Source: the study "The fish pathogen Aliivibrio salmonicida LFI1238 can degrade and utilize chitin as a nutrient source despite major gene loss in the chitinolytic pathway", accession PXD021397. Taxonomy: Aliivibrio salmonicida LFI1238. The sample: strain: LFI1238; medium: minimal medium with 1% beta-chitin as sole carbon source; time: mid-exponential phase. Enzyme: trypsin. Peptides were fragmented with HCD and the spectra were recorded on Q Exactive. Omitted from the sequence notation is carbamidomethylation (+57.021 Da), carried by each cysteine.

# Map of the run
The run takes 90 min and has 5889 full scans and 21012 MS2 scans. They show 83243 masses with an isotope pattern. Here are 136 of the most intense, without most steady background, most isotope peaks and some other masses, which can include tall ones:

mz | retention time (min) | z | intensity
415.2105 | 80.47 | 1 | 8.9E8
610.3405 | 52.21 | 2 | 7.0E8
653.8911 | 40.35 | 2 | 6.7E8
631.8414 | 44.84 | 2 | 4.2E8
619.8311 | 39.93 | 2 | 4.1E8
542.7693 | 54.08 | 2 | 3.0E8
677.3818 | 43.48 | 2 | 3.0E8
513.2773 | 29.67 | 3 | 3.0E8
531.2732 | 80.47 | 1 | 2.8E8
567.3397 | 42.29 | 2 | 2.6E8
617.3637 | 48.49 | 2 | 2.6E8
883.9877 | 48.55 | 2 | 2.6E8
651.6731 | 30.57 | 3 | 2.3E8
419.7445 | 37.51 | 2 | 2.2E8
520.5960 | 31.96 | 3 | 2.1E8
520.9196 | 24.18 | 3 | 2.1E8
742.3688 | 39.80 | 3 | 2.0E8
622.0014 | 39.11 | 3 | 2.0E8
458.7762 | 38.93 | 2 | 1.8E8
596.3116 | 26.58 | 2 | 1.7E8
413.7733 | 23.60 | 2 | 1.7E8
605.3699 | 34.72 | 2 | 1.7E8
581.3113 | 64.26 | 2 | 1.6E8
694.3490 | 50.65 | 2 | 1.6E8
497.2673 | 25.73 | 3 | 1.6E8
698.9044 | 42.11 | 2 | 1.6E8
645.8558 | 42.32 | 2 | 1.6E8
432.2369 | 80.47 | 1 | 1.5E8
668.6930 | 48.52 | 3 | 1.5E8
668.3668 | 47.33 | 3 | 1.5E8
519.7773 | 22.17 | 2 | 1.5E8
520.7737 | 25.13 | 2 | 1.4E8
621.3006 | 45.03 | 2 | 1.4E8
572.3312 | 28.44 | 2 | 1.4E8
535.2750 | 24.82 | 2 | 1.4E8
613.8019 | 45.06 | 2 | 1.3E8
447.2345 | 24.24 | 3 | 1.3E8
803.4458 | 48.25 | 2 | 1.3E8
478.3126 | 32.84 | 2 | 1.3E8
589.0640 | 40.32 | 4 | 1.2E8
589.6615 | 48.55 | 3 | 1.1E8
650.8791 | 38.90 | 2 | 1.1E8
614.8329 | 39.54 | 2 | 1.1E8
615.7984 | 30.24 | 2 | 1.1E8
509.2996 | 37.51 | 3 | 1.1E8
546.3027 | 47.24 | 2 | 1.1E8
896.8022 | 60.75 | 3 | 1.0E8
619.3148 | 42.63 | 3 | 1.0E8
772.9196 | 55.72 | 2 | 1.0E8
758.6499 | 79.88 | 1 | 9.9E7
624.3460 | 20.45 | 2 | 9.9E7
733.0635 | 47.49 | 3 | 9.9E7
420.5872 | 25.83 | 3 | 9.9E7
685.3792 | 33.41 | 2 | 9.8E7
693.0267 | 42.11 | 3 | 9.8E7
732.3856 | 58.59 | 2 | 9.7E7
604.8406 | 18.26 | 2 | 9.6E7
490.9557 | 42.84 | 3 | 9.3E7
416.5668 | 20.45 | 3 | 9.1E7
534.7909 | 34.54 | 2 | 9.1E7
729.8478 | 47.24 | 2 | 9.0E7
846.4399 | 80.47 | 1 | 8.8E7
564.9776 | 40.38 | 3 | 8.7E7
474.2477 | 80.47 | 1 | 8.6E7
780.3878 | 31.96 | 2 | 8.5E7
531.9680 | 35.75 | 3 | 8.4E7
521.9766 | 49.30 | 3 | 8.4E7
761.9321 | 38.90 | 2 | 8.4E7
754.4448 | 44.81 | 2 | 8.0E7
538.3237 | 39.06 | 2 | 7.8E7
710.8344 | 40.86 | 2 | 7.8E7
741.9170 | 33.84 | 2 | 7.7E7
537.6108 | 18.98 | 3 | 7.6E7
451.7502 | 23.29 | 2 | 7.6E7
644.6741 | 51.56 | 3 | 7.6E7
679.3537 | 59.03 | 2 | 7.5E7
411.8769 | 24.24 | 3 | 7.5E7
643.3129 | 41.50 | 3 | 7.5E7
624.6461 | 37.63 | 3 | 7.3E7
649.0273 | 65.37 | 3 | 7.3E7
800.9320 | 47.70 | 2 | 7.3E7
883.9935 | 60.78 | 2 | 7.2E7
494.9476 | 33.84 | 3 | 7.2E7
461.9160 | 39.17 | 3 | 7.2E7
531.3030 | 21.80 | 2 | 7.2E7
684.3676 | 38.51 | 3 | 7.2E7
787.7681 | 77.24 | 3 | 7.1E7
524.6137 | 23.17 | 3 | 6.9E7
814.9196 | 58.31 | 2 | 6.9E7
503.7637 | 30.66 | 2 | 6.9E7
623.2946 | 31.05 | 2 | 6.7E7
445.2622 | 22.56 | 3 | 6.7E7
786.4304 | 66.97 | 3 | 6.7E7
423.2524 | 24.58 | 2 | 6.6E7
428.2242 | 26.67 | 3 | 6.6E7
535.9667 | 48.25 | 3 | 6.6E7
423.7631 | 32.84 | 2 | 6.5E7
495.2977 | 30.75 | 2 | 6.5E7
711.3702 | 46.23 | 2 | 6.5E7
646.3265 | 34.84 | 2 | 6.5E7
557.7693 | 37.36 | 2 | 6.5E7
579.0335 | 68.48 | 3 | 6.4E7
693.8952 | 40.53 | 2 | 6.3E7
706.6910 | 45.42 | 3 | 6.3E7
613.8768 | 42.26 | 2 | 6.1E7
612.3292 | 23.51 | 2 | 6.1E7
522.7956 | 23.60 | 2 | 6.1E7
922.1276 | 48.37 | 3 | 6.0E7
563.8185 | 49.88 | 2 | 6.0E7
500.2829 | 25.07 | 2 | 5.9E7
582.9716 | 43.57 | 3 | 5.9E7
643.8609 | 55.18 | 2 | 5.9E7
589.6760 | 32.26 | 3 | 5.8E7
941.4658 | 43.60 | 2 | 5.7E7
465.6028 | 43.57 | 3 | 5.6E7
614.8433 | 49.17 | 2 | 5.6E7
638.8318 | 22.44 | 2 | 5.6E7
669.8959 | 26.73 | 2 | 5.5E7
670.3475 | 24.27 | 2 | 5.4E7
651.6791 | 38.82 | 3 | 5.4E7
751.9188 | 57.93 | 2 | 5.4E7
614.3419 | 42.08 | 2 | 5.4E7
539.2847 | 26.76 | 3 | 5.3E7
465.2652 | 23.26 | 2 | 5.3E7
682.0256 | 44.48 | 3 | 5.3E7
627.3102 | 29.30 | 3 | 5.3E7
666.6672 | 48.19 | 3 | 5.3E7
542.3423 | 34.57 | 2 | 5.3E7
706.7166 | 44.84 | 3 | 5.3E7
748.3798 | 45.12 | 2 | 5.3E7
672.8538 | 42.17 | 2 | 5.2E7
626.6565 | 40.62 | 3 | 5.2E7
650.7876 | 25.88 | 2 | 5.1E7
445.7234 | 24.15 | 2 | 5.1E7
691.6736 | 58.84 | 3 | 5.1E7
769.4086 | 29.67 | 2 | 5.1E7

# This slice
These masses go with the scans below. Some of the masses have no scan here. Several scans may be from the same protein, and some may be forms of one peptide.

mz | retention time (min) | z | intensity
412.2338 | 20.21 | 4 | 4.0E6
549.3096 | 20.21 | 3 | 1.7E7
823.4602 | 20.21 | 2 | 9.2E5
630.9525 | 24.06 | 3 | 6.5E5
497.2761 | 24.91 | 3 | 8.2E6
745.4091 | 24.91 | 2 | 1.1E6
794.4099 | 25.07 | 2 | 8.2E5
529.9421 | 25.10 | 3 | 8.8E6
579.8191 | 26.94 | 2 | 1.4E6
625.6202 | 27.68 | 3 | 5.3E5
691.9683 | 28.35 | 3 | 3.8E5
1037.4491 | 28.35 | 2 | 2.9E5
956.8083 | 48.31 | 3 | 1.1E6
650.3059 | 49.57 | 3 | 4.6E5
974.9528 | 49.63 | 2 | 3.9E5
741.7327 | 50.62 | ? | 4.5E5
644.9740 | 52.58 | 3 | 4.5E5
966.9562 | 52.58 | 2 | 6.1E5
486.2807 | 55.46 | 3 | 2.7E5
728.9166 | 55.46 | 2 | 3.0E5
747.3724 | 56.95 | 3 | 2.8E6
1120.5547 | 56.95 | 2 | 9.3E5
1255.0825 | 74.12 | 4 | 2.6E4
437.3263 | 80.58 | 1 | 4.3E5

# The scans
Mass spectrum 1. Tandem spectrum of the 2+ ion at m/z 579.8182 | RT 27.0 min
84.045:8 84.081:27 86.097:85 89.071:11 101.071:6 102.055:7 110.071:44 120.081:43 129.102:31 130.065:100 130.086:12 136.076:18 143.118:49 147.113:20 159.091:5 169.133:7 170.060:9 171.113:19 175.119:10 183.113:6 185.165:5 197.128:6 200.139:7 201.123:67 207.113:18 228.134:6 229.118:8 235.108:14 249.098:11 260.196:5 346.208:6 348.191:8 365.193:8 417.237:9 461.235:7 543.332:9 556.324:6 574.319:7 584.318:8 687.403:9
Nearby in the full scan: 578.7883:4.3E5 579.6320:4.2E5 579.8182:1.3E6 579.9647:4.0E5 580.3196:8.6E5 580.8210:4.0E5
Peak labels: no assignments
Shortlist: none found

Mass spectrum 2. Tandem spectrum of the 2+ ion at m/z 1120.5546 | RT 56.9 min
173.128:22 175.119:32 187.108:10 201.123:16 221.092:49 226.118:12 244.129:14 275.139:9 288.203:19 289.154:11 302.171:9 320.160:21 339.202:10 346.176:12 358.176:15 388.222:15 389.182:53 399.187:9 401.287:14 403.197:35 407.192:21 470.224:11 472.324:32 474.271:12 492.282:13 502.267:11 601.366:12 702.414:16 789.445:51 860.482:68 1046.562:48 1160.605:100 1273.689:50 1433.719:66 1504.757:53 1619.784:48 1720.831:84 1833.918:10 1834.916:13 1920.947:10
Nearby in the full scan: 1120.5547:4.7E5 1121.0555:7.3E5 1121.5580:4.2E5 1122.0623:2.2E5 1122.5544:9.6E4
Peak labels: [(175.119, "y(1)"), (288.203, "y(2)"), (401.287, "y(3)"), (472.324, "y(4)"), (601.366, "y(5)"), (702.414, "y(6)"), (789.445, "y(7)"), (860.482, "y(8)"), (1046.562, "y(9)"), (1160.605, "y(10)"), (1273.689, "y(11)"), (1433.719, "y(12)"), (1504.757, "y(13)"), (1619.784, "y(14)"), (1720.831, "y(15)"), (1833.918, "y(16)"), (1920.947, "y(17)"), (221.092, "b(2)"), (320.160, "b(3)"), (407.192, "b(4)"), (389.182, "b(4)-H2O"), (502.267, "b(5)-H2O"), (173.128, "int. SI-CO"), (187.108, "int. VS"), (201.123, "int. SI"), (226.118, "int. GVS-H2O"), (244.129, "int. GVS"), (302.171, "int. SIT"), (1834.916, "y(16) iso1")]
Shortlist:
  YGVSITDACINWASTEALLR | 99%
Protein: Phospho-2-dehydro-3-deoxyheptonate aldolase (aroF, B6EGC3)

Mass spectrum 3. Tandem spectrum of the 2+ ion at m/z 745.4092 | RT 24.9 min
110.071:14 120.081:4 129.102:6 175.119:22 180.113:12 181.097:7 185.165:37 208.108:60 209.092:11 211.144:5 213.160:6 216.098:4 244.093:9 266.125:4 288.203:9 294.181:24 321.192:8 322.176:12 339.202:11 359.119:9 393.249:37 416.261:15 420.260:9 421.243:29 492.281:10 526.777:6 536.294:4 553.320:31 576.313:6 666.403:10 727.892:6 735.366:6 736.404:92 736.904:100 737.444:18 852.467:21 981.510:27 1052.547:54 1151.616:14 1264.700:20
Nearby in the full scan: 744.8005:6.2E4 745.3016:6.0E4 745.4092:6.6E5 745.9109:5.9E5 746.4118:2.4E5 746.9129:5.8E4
Peak labels: [(175.119, "y(1)"), (288.203, "y(2)"), (416.261, "y(3)"), (553.320, "y(4)"), (666.403, "y(5)"), (737.444, "y(6)"), (852.467, "y(7)"), (981.510, "y(8)"), (1052.547, "y(9)"), (526.777, "y(9)^2+"), (1151.616, "y(10)"), (576.313, "y(10)^2+"), (1264.700, "y(11)"), (339.202, "b(3)"), (536.294, "y(4)-NH3"), (208.108, "b(2)-H2O"), (209.092, "b(2)-NH3"), (321.192, "b(3)-H2O"), (322.176, "b(3)-NH3"), (420.260, "b(4)-H2O"), (421.243, "b(4)-NH3"), (492.281, "b(5)-NH3"), (735.366, "b(7)-H2O"), (736.404, "precursor-H2O^2+"), (185.165, "int. LV-CO"), (211.144, "int. PL"), (213.160, "int. LV"), (266.125, "int. HQ"), (110.071, "imm H"), (736.904, "precursor-H2O^2+ iso1")]
Shortlist:
  QPLVAEDAIHQIR | 99%
Protein: Phospho-2-dehydro-3-deoxyheptonate aldolase (aroF, B6EGC3)

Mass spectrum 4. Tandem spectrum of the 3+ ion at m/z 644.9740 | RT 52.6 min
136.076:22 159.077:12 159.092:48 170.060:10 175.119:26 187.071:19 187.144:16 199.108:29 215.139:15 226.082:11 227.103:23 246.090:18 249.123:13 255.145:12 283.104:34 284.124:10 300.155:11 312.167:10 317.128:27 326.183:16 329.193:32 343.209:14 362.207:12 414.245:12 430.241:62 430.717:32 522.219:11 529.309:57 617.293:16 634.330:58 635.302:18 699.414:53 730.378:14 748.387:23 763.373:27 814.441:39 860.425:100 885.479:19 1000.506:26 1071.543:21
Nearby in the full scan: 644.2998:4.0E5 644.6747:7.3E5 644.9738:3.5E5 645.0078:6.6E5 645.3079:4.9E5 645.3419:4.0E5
Peak labels: [(175.119, "y(1)"), (343.209, "y(3)"), (414.245, "y(4)"), (634.330, "y(6)"), (763.373, "y(7)"), (860.425, "y(8)"), (430.717, "y(8)^2+"), (246.090, "b(2)"), (317.128, "b(3)"), (326.183, "y(3)-NH3"), (159.077, "int. DA-CO"), (187.071, "int. DA"), (199.108, "int. PE-CO"), (227.103, "int. PE"), (284.124, "int. PEG"), (136.076, "imm Y"), (159.092, "imm W")]
Shortlist:
  MNAVWDAWVPEGYAPAR | 99%
Protein: Endoribonuclease L-PSP (VSAL_II0002, B6EPZ5)
Likely also present: ITGDTFIIADADGLVTGPR, 3+, precursor 644.67. Ions: b(2) 215.139, y(3) 329.193, y(4) 430.241, y(5) 529.309, b(6) 635.302, y(7) 699.414, b(7) 748.387, y(8) 814.441, y(9) 885.479, y(10) 1000.506, y(11) 1071.543

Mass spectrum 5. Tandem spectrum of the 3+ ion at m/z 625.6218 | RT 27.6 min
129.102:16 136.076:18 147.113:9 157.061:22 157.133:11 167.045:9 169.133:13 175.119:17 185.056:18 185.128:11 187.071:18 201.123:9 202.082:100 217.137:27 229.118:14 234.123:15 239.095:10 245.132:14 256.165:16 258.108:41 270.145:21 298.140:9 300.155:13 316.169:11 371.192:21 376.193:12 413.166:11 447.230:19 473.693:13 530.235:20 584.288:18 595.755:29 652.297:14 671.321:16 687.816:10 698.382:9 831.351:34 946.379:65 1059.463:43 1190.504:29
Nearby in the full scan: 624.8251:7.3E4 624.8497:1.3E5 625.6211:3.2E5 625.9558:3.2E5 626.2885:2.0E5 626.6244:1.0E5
Peak labels: [(175.119, "y(1)"), (376.193, "y(3)"), (447.230, "y(4)"), (584.288, "y(5)"), (671.321, "y(6)"), (831.351, "y(7)"), (946.379, "y(8)"), (473.693, "y(8)^2+"), (1059.463, "y(9)"), (530.235, "y(9)^2+"), (1190.504, "y(10)"), (595.755, "y(10)^2+"), (652.297, "y(11)^2+"), (687.816, "y(12)^2+"), (202.082, "b(2)"), (185.056, "b(2)-NH3"), (298.140, "b(3)-NH3"), (413.166, "b(4)-NH3"), (157.133, "int. AL-CO"), (185.128, "int. AL"), (187.071, "int. DA"), (201.123, "int. LD-CO"), (217.137, "int. LM-CO"), (229.118, "int. LD"), (245.132, "int. LM"), (256.165, "int. AAL"), (258.108, "int. DAA"), (300.155, "int. LDA"), (316.169, "int. ALM"), (371.192, "int. LDAA")]
Shortlist:
  SNLDAALMIDCSHANSR | 99%
Protein: Phospho-2-dehydro-3-deoxyheptonate aldolase (aroF, B6EGC3)

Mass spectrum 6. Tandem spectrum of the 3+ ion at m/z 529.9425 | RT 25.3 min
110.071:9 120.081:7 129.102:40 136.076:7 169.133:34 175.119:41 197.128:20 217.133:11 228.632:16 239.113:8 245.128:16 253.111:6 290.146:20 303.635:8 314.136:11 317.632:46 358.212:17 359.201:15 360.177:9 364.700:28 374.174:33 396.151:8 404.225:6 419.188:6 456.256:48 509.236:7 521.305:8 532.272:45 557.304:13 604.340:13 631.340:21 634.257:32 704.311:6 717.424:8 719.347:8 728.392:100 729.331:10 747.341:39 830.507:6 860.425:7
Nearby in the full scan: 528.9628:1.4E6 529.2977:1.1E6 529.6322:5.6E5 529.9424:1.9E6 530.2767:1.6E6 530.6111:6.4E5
Peak labels: [(175.119, "y(1)"), (290.146, "y(2)"), (419.188, "y(3)"), (532.272, "y(4)"), (631.340, "y(5)"), (728.392, "y(6)"), (364.700, "y(6)^2+"), (239.113, "b(2)"), (253.111, "b(4)^2+"), (634.257, "b(5)"), (317.632, "b(5)^2+"), (747.341, "b(6)"), (374.174, "b(6)^2+"), (860.425, "b(7)"), (729.331, "b(6)-H2O"), (719.347, "a(6)"), (169.133, "int. PV-CO"), (197.128, "int. PV"), (396.151, "int. HEE"), (509.236, "int. HEEL"), (110.071, "imm H")]
Shortlist:
  HTHEELIPVLEDR | 99%
Protein: Phospho-2-dehydro-3-deoxyheptonate aldolase (aroF, B6EGC3)

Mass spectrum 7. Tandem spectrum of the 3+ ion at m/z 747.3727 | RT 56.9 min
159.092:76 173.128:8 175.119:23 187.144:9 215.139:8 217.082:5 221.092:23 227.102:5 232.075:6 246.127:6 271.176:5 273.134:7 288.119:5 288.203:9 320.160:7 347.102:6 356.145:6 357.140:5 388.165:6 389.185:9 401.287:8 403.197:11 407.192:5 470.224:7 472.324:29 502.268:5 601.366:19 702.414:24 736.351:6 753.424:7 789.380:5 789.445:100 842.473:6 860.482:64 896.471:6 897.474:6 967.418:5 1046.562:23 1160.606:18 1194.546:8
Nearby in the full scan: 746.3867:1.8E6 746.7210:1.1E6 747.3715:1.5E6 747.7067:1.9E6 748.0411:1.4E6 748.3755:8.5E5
The same neutral mass as scan 2, at another charge and at about the same time. The peaks in common include scan 2's y(3), y(4), y(5), y(6), y(7), y(8), y(9) and y(10).
Peak labels: [(175.119, "y(1)"), (288.203, "y(2)"), (401.287, "y(3)"), (472.324, "y(4)"), (601.366, "y(5)"), (702.414, "y(6)"), (789.445, "y(7)"), (860.482, "y(8)"), (1046.562, "y(9)"), (1160.606, "y(10)"), (221.092, "b(2)"), (320.160, "b(3)"), (407.192, "b(4)"), (736.351, "b(7)"), (967.418, "b(9)"), (1194.546, "b(11)"), (271.176, "y(2)-NH3"), (842.473, "y(8)-H2O"), (389.185, "b(4)-H2O"), (502.268, "b(5)-H2O"), (789.380, "b(8)-H2O"), (187.144, "int. IT-CO"), (215.139, "int. IT"), (217.082, "int. TD"), (232.075, "int. AC"), (288.119, "int. TDA"), (347.102, "int. DAC"), (388.165, "int. CIN"), (159.092, "imm W")]
Shortlist:
  YGVSITDACINWASTEALLR | 99%
Protein: Phospho-2-dehydro-3-deoxyheptonate aldolase (aroF, B6EGC3)

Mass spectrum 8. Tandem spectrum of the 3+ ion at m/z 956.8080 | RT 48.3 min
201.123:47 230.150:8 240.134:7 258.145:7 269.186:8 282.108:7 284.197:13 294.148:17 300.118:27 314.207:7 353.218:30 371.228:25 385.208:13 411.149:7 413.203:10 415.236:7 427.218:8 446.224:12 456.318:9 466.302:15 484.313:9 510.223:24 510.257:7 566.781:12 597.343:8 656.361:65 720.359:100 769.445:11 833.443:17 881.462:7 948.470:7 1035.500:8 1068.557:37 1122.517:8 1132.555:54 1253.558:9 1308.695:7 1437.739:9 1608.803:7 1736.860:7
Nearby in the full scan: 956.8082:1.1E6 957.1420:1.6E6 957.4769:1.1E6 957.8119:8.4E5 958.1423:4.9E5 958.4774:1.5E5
Peak labels: [(294.148, "y(2)"), (510.223, "y(4)"), (720.359, "y(6)"), (833.443, "y(7)"), (948.470, "y(8)"), (1035.500, "y(9)"), (1132.555, "y(10)"), (566.781, "y(10)^2+"), (201.123, "b(2)"), (314.207, "b(3)"), (371.228, "b(4)"), (484.313, "b(5)"), (1308.695, "b(12)"), (1437.739, "b(13)"), (1608.803, "b(15)"), (1736.860, "b(16)"), (230.150, "y(2)-CH4SO"), (446.224, "y(4)-CH4SO"), (656.361, "y(6)-CH4SO"), (769.445, "y(7)-CH4SO"), (1068.557, "y(10)-CH4SO"), (353.218, "b(4)-H2O"), (466.302, "b(5)-H2O"), (597.343, "b(6)-H2O"), (456.318, "a(5)"), (282.108, "int. PSD-H2O"), (284.197, "int. IIG"), (300.118, "int. PSD"), (413.203, "int. PSDI"), (415.236, "int. IGLM"), (427.218, "int. PLSE"), (510.257, "int. PSDIP")]
Shortlist:
  SIIGLMIESHLNEGNQPSDIPLSEM[Oxidation]K | 99%
Protein: Phospho-2-dehydro-3-deoxyheptonate aldolase (aroF, B6EGC3)

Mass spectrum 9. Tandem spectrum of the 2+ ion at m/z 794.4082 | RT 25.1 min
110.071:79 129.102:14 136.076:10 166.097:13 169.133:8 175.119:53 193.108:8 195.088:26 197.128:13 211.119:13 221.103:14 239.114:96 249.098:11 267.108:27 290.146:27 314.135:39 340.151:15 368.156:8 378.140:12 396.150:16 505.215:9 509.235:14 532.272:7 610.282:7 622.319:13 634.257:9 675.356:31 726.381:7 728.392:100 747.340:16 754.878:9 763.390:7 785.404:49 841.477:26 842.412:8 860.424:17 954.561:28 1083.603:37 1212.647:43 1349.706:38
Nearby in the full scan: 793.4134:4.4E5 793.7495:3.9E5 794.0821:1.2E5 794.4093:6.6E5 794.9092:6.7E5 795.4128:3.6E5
Same neutral mass as scan 6, in a different charge state and at about the same time. Shared peaks include scan 6's b(2), b(5), b(6), b(7), y(1), y(2), y(4) and y(6).
Peak labels: [(175.119, "y(1)"), (290.146, "y(2)"), (532.272, "y(4)"), (728.392, "y(6)"), (841.477, "y(7)"), (954.561, "y(8)"), (1083.603, "y(9)"), (1212.647, "y(10)"), (1349.706, "y(11)"), (675.356, "y(11)^2+"), (239.114, "b(2)"), (505.215, "b(4)"), (634.257, "b(5)"), (747.340, "b(6)"), (860.424, "b(7)"), (221.103, "b(2)-H2O"), (842.412, "b(7)-H2O"), (211.119, "a(2)"), (785.404, "precursor-H2O^2+"), (169.133, "int. PV-CO"), (197.128, "int. PV"), (249.098, "int. HE-H2O"), (267.108, "int. HE"), (368.156, "int. THE"), (378.140, "int. HEE-H2O"), (396.150, "int. HEE"), (509.235, "int. HEEL"), (110.071, "imm H")]
Shortlist:
  HTHEELIPVLEDR | 99%
Protein: Phospho-2-dehydro-3-deoxyheptonate aldolase (aroF, B6EGC3)

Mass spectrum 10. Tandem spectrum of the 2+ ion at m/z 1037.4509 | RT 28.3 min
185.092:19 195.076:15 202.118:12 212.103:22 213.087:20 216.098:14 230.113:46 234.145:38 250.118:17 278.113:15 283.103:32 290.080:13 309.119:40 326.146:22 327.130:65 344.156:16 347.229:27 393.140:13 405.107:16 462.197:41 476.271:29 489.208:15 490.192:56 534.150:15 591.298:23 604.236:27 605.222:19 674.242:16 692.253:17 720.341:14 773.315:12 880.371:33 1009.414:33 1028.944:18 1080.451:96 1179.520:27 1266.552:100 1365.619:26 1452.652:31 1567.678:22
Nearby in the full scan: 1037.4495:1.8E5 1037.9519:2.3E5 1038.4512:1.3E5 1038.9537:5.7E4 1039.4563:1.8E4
Peak labels: [(234.145, "y(2)"), (347.229, "y(3)"), (476.271, "y(4)"), (591.298, "y(5)"), (720.341, "y(6)"), (880.371, "y(7)"), (1009.414, "y(8)"), (1080.451, "y(9)"), (1179.520, "y(10)"), (1266.552, "y(11)"), (1365.619, "y(12)"), (1452.652, "y(13)"), (1567.678, "y(14)"), (230.113, "b(2)"), (344.156, "b(3)"), (212.103, "b(2)-H2O"), (213.087, "b(2)-NH3"), (326.146, "b(3)-H2O"), (327.130, "b(3)-NH3"), (489.208, "b(4)-H2O"), (490.192, "b(4)-NH3"), (604.236, "b(5)-H2O"), (605.222, "b(5)-NH3"), (692.253, "b(6)-NH3"), (202.118, "a(2)"), (1028.944, "precursor-NH3^2+"), (216.098, "int. TN"), (250.118, "int. NY-CO"), (278.113, "int. NY"), (290.080, "int. EC"), (393.140, "int. NYD"), (405.107, "int. CED"), (534.150, "int. ECED")]
Shortlist:
  QTNYDSVSVAECEDELSK | 99%
Protein: Phospho-2-dehydro-3-deoxyheptonate aldolase (aroF, B6EGC3)

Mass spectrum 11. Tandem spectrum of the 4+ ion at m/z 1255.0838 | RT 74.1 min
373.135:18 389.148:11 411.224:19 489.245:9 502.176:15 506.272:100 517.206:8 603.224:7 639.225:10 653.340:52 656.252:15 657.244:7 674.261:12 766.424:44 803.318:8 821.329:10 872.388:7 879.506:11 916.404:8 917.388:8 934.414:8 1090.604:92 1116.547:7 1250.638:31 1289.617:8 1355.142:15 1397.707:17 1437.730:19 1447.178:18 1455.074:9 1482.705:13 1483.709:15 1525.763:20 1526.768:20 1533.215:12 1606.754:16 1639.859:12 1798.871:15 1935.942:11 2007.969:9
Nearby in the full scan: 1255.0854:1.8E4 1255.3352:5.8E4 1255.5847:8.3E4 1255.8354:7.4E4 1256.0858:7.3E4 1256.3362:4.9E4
Peak labels: no assignments
Shortlist: none found

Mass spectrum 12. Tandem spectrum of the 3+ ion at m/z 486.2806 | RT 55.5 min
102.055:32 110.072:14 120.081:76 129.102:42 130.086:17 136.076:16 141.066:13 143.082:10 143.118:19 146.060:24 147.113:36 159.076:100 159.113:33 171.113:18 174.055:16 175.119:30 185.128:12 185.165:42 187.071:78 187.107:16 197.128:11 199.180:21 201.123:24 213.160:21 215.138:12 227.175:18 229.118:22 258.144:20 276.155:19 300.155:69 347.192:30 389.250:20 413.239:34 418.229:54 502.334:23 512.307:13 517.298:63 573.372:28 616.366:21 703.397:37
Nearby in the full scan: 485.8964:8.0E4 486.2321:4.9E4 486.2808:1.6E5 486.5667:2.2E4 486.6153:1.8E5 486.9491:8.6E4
Peak labels: [(147.113, "y(1)"), (276.155, "y(2)"), (347.192, "y(3)"), (418.229, "y(4)"), (517.298, "y(5)"), (616.366, "y(6)"), (703.397, "y(7)"), (187.071, "b(2)"), (300.155, "b(3)"), (413.239, "b(4)"), (512.307, "b(5)"), (129.102, "y(1)-H2O"), (130.086, "y(1)-NH3"), (258.144, "y(2)-H2O"), (159.076, "a(2)"), (143.082, "int. AA"), (143.118, "int. VA-CO"), (159.113, "int. SV-CO"), (171.113, "int. VA"), (185.128, "int. AL"), (185.165, "int. LV-CO"), (187.107, "int. SV"), (199.180, "int. LL-CO"), (201.123, "int. IS"), (213.160, "int. LV"), (227.175, "int. LL"), (229.118, "int. VE"), (102.055, "imm E")]
Shortlist:
  DALLVEISVVAAEK | 99%
Protein: Endoribonuclease L-PSP (VSAL_II0002, B6EPZ5)

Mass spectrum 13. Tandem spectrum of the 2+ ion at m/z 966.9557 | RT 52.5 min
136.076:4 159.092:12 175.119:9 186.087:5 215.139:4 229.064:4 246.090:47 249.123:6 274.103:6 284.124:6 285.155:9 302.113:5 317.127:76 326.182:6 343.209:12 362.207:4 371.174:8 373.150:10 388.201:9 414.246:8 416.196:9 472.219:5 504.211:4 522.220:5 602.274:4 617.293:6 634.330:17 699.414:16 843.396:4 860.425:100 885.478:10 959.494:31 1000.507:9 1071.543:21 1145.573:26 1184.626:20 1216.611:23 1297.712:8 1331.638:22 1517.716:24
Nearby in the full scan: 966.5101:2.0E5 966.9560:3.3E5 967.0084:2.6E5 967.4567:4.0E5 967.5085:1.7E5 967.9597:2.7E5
The same neutral mass as scan 4, in a different charge state and at about the same time. Shared peaks include scan 4's b(2), b(3), y(1), y(3), y(4), y(6) and y(8).
Peak labels: [(175.119, "y(1)"), (343.209, "y(3)"), (414.246, "y(4)"), (634.330, "y(6)"), (860.425, "y(8)"), (959.494, "y(9)"), (1145.573, "y(10)"), (1216.611, "y(11)"), (1331.638, "y(12)"), (1517.716, "y(13)"), (246.090, "b(2)"), (317.127, "b(3)"), (416.196, "b(4)"), (602.274, "b(5)"), (326.182, "y(3)-NH3"), (843.396, "y(8)-NH3"), (229.064, "b(2)-NH3"), (388.201, "a(4)"), (186.087, "int. NA"), (284.124, "int. PEG"), (285.155, "int. NAV"), (302.113, "int. WD"), (373.150, "int. WDA"), (472.219, "int. AVWD"), (136.076, "imm Y"), (159.092, "imm W")]
Shortlist:
  MNAVWDAWVPEGYAPAR | 99%
Protein: Endoribonuclease L-PSP (VSAL_II0002, B6EPZ5)
Likely also present: ITGDTFIIADADGLVTGPR, 2+, precursor 966.50. Ions: b(2) 215.139, y(7) 699.414, y(9) 885.478, y(10) 1000.507, y(11) 1071.543, y(12) 1184.626, y(13) 1297.712

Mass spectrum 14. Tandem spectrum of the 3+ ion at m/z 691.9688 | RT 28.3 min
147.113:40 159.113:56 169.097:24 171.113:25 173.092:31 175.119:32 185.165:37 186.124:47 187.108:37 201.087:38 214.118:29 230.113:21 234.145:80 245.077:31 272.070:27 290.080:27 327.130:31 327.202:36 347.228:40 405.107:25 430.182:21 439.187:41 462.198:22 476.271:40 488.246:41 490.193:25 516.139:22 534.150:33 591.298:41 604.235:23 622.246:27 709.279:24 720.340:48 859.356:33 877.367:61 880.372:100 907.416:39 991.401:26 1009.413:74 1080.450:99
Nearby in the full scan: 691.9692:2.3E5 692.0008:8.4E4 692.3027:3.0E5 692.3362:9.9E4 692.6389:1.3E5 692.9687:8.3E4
The same neutral mass as scan 10, in a different charge state and at about the same time. Shared peaks include that scan's y(2), y(3), y(4), y(5), y(6), y(7), y(8) and y(9).
Peak labels: [(147.113, "y(1)"), (234.145, "y(2)"), (347.228, "y(3)"), (476.271, "y(4)"), (591.298, "y(5)"), (720.340, "y(6)"), (880.372, "y(7)"), (1009.413, "y(8)"), (1080.450, "y(9)"), (230.113, "b(2)"), (622.246, "b(5)"), (709.279, "b(6)"), (991.401, "y(8)-H2O"), (327.130, "b(3)-NH3"), (490.193, "b(4)-NH3"), (604.235, "b(5)-H2O"), (877.367, "b(8)-H2O"), (159.113, "int. SV-CO"), (169.097, "int. SV-H2O"), (171.113, "int. VA"), (173.092, "int. AE-CO"), (187.108, "int. SV"), (201.087, "int. AE"), (245.077, "int. ED"), (272.070, "int. EC-H2O"), (290.080, "int. EC"), (405.107, "int. CED"), (534.150, "int. ECED")]
Shortlist:
  QTNYDSVSVAECEDELSK | 99%
Protein: Phospho-2-dehydro-3-deoxyheptonate aldolase (aroF, B6EGC3)

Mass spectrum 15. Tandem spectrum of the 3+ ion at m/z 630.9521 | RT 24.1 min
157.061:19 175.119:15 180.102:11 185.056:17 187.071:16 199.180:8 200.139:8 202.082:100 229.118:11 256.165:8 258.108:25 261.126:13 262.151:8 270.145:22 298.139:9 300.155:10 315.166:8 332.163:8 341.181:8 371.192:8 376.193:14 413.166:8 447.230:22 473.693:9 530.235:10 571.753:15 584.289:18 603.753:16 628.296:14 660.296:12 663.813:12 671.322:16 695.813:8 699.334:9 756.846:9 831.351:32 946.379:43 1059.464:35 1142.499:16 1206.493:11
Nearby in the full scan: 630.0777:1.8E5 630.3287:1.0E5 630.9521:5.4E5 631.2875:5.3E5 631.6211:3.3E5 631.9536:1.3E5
Against scan 5, this peptide measures about 15.99 Da heavier. Recurring here: scan 5's y(4), y(5), y(6), y(7), y(8), y(8)^2+, y(9) and y(9)^2+. Moved by the same mass, divided by the ion's charge: scan 5's y(10) to 1206.493, y(10)^2+ to 603.753, y(11)^2+ to 660.296, y(12)^2+ to 695.813.
Peak labels: [(175.119, "y(1)"), (262.151, "y(2)"), (376.193, "y(3)"), (447.230, "y(4)"), (584.289, "y(5)"), (671.322, "y(6)"), (831.351, "y(7)"), (946.379, "y(8)"), (473.693, "y(8)^2+"), (1059.464, "y(9)"), (530.235, "y(9)^2+"), (1206.493, "y(10)"), (603.753, "y(10)^2+"), (660.296, "y(11)^2+"), (695.813, "y(12)^2+"), (202.082, "b(2)"), (315.166, "b(3)"), (1142.499, "y(10)-CH4SO"), (571.753, "y(10)-CH4SO^2+"), (628.296, "y(11)-CH4SO^2+"), (663.813, "y(12)-CH4SO^2+"), (185.056, "b(2)-NH3"), (298.139, "b(3)-NH3"), (413.166, "b(4)-NH3"), (187.071, "int. DA"), (229.118, "int. LD"), (256.165, "int. AAL"), (258.108, "int. DAA"), (261.126, "int. LM[Oxidation]"), (300.155, "int. LDA"), (332.163, "int. ALM[Oxidation]"), (371.192, "int. LDAA")]
Shortlist:
  SNLDAALM[Oxidation]IDCSHANSR | 99%
Protein: Phospho-2-dehydro-3-deoxyheptonate aldolase (aroF, B6EGC3)

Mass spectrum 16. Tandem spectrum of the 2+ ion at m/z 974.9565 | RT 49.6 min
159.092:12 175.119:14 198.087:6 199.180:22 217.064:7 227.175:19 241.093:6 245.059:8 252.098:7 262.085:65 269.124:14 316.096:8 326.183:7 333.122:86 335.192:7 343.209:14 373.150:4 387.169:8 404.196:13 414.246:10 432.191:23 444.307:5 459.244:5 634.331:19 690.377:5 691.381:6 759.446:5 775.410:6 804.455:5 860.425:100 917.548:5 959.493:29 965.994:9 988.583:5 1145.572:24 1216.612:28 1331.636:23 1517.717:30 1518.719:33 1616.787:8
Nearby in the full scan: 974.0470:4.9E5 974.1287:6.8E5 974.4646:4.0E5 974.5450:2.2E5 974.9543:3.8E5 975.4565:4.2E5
Compared with scan 4, the neutral mass is about 16.00 Da heavier. The peaks in common include that scan's y(1), y(3), y(4), y(6) and y(8). Shifted by that mass: that scan's b(2) to 262.085, b(3) to 333.122.
Peak labels: [(175.119, "y(1)"), (343.209, "y(3)"), (414.246, "y(4)"), (634.331, "y(6)"), (860.425, "y(8)"), (959.493, "y(9)"), (1145.572, "y(10)"), (1216.612, "y(11)"), (1331.636, "y(12)"), (1517.717, "y(13)"), (1616.787, "y(14)"), (262.085, "b(2)"), (333.122, "b(3)"), (432.191, "b(4)"), (326.183, "y(3)-NH3"), (198.087, "b(2)-CH4SO"), (245.059, "b(2)-NH3"), (269.124, "b(3)-CH4SO"), (316.096, "b(3)-NH3"), (404.196, "a(4)"), (373.150, "int. WDA"), (159.092, "imm W"), (1518.719, "y(13) iso1")]
Shortlist:
  M[Oxidation]NAVWDAWVPEGYAPAR | 99%
Protein: Endoribonuclease L-PSP (VSAL_II0002, B6EPZ5)

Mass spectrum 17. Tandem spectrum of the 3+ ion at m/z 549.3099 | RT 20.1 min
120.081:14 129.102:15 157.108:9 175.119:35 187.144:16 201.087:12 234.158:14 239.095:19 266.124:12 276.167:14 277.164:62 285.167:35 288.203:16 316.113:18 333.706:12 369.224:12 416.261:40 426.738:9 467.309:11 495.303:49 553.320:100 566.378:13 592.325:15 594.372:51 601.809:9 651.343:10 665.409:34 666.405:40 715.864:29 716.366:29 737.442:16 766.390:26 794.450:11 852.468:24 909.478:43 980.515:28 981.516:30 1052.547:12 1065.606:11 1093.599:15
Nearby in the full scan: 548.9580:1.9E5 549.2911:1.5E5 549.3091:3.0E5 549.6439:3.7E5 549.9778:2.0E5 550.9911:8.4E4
Against scan 3, this peptide measures about 156.10 Da heavier. Recurring here: that scan's y(2), y(3), y(4), y(5), y(6), y(7), y(8) and y(9). Shifted by that mass: scan 3's b(3) to 495.303 (b(4) here).
Peak labels: [(175.119, "y(1)"), (288.203, "y(2)"), (416.261, "y(3)"), (553.320, "y(4)"), (277.164, "y(4)^2+"), (666.405, "y(5)"), (333.706, "y(5)^2+"), (737.442, "y(6)"), (369.224, "y(6)^2+"), (852.468, "y(7)"), (426.738, "y(7)^2+"), (981.516, "y(8)"), (1052.547, "y(9)"), (285.167, "b(2)"), (495.303, "b(4)"), (594.372, "b(5)"), (665.409, "b(6)"), (794.450, "b(7)"), (909.478, "b(8)"), (980.515, "b(9)"), (1093.599, "b(10)"), (157.108, "y(1)-H2O"), (467.309, "a(4)"), (566.378, "a(5)"), (1065.606, "a(10)"), (201.087, "int. AE"), (266.124, "int. HQ"), (316.113, "int. AED")]
Shortlist:
  RQPLVAEDAIHQIR | 99%
Protein: Phospho-2-dehydro-3-deoxyheptonate aldolase (aroF, B6EGC3)

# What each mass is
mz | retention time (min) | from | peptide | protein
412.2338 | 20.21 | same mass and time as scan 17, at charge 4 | RQPLVAEDAIHQIR | aroF
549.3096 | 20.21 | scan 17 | RQPLVAEDAIHQIR | aroF
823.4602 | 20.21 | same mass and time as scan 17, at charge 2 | RQPLVAEDAIHQIR | aroF
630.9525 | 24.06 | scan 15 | SNLDAALM[Oxidation]IDCSHANSR | aroF
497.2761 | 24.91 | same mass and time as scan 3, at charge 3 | QPLVAEDAIHQIR | aroF
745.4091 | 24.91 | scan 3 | QPLVAEDAIHQIR | aroF
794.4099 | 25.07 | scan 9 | HTHEELIPVLEDR | aroF
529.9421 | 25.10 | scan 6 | HTHEELIPVLEDR | aroF
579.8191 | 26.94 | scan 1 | unknown | -
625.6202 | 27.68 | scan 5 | SNLDAALMIDCSHANSR | aroF
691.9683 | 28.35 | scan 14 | QTNYDSVSVAECEDELSK | aroF
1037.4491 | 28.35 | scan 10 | QTNYDSVSVAECEDELSK | aroF
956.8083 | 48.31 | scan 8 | SIIGLMIESHLNEGNQPSDIPLSEM[Oxidation]K | aroF
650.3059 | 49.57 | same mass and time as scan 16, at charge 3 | M[Oxidation]NAVWDAWVPEGYAPAR | Endoribonuclease L-PSP (B6EPZ5)
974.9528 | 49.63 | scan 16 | M[Oxidation]NAVWDAWVPEGYAPAR | Endoribonuclease L-PSP (B6EPZ5)
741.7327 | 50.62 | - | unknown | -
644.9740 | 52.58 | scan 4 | MNAVWDAWVPEGYAPAR | Endoribonuclease L-PSP (B6EPZ5)
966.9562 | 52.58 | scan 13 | MNAVWDAWVPEGYAPAR | Endoribonuclease L-PSP (B6EPZ5)
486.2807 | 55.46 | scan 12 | DALLVEISVVAAEK | Endoribonuclease L-PSP (B6EPZ5)
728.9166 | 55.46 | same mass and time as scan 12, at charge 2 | DALLVEISVVAAEK | Endoribonuclease L-PSP (B6EPZ5)
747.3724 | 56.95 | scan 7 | YGVSITDACINWASTEALLR | aroF
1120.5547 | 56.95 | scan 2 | YGVSITDACINWASTEALLR | aroF
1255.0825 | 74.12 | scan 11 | unknown | -
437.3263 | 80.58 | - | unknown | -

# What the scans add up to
- Scans 2, 3, 5, 6, 7, 8, 9, 10, 14, 15 and 17: 7 peptides of Phospho-2-dehydro-3-deoxyheptonate aldolase (aroF, B6EGC3). These scans cover residues 239-273, 278-291 and 296-354 of its 357 residues.
- Scans 4, 12, 13 and 16: 2 peptides of Endoribonuclease L-PSP (VSAL_II0002, B6EPZ5). These scans cover residues 76-92 and 102-115 of its 115 residues.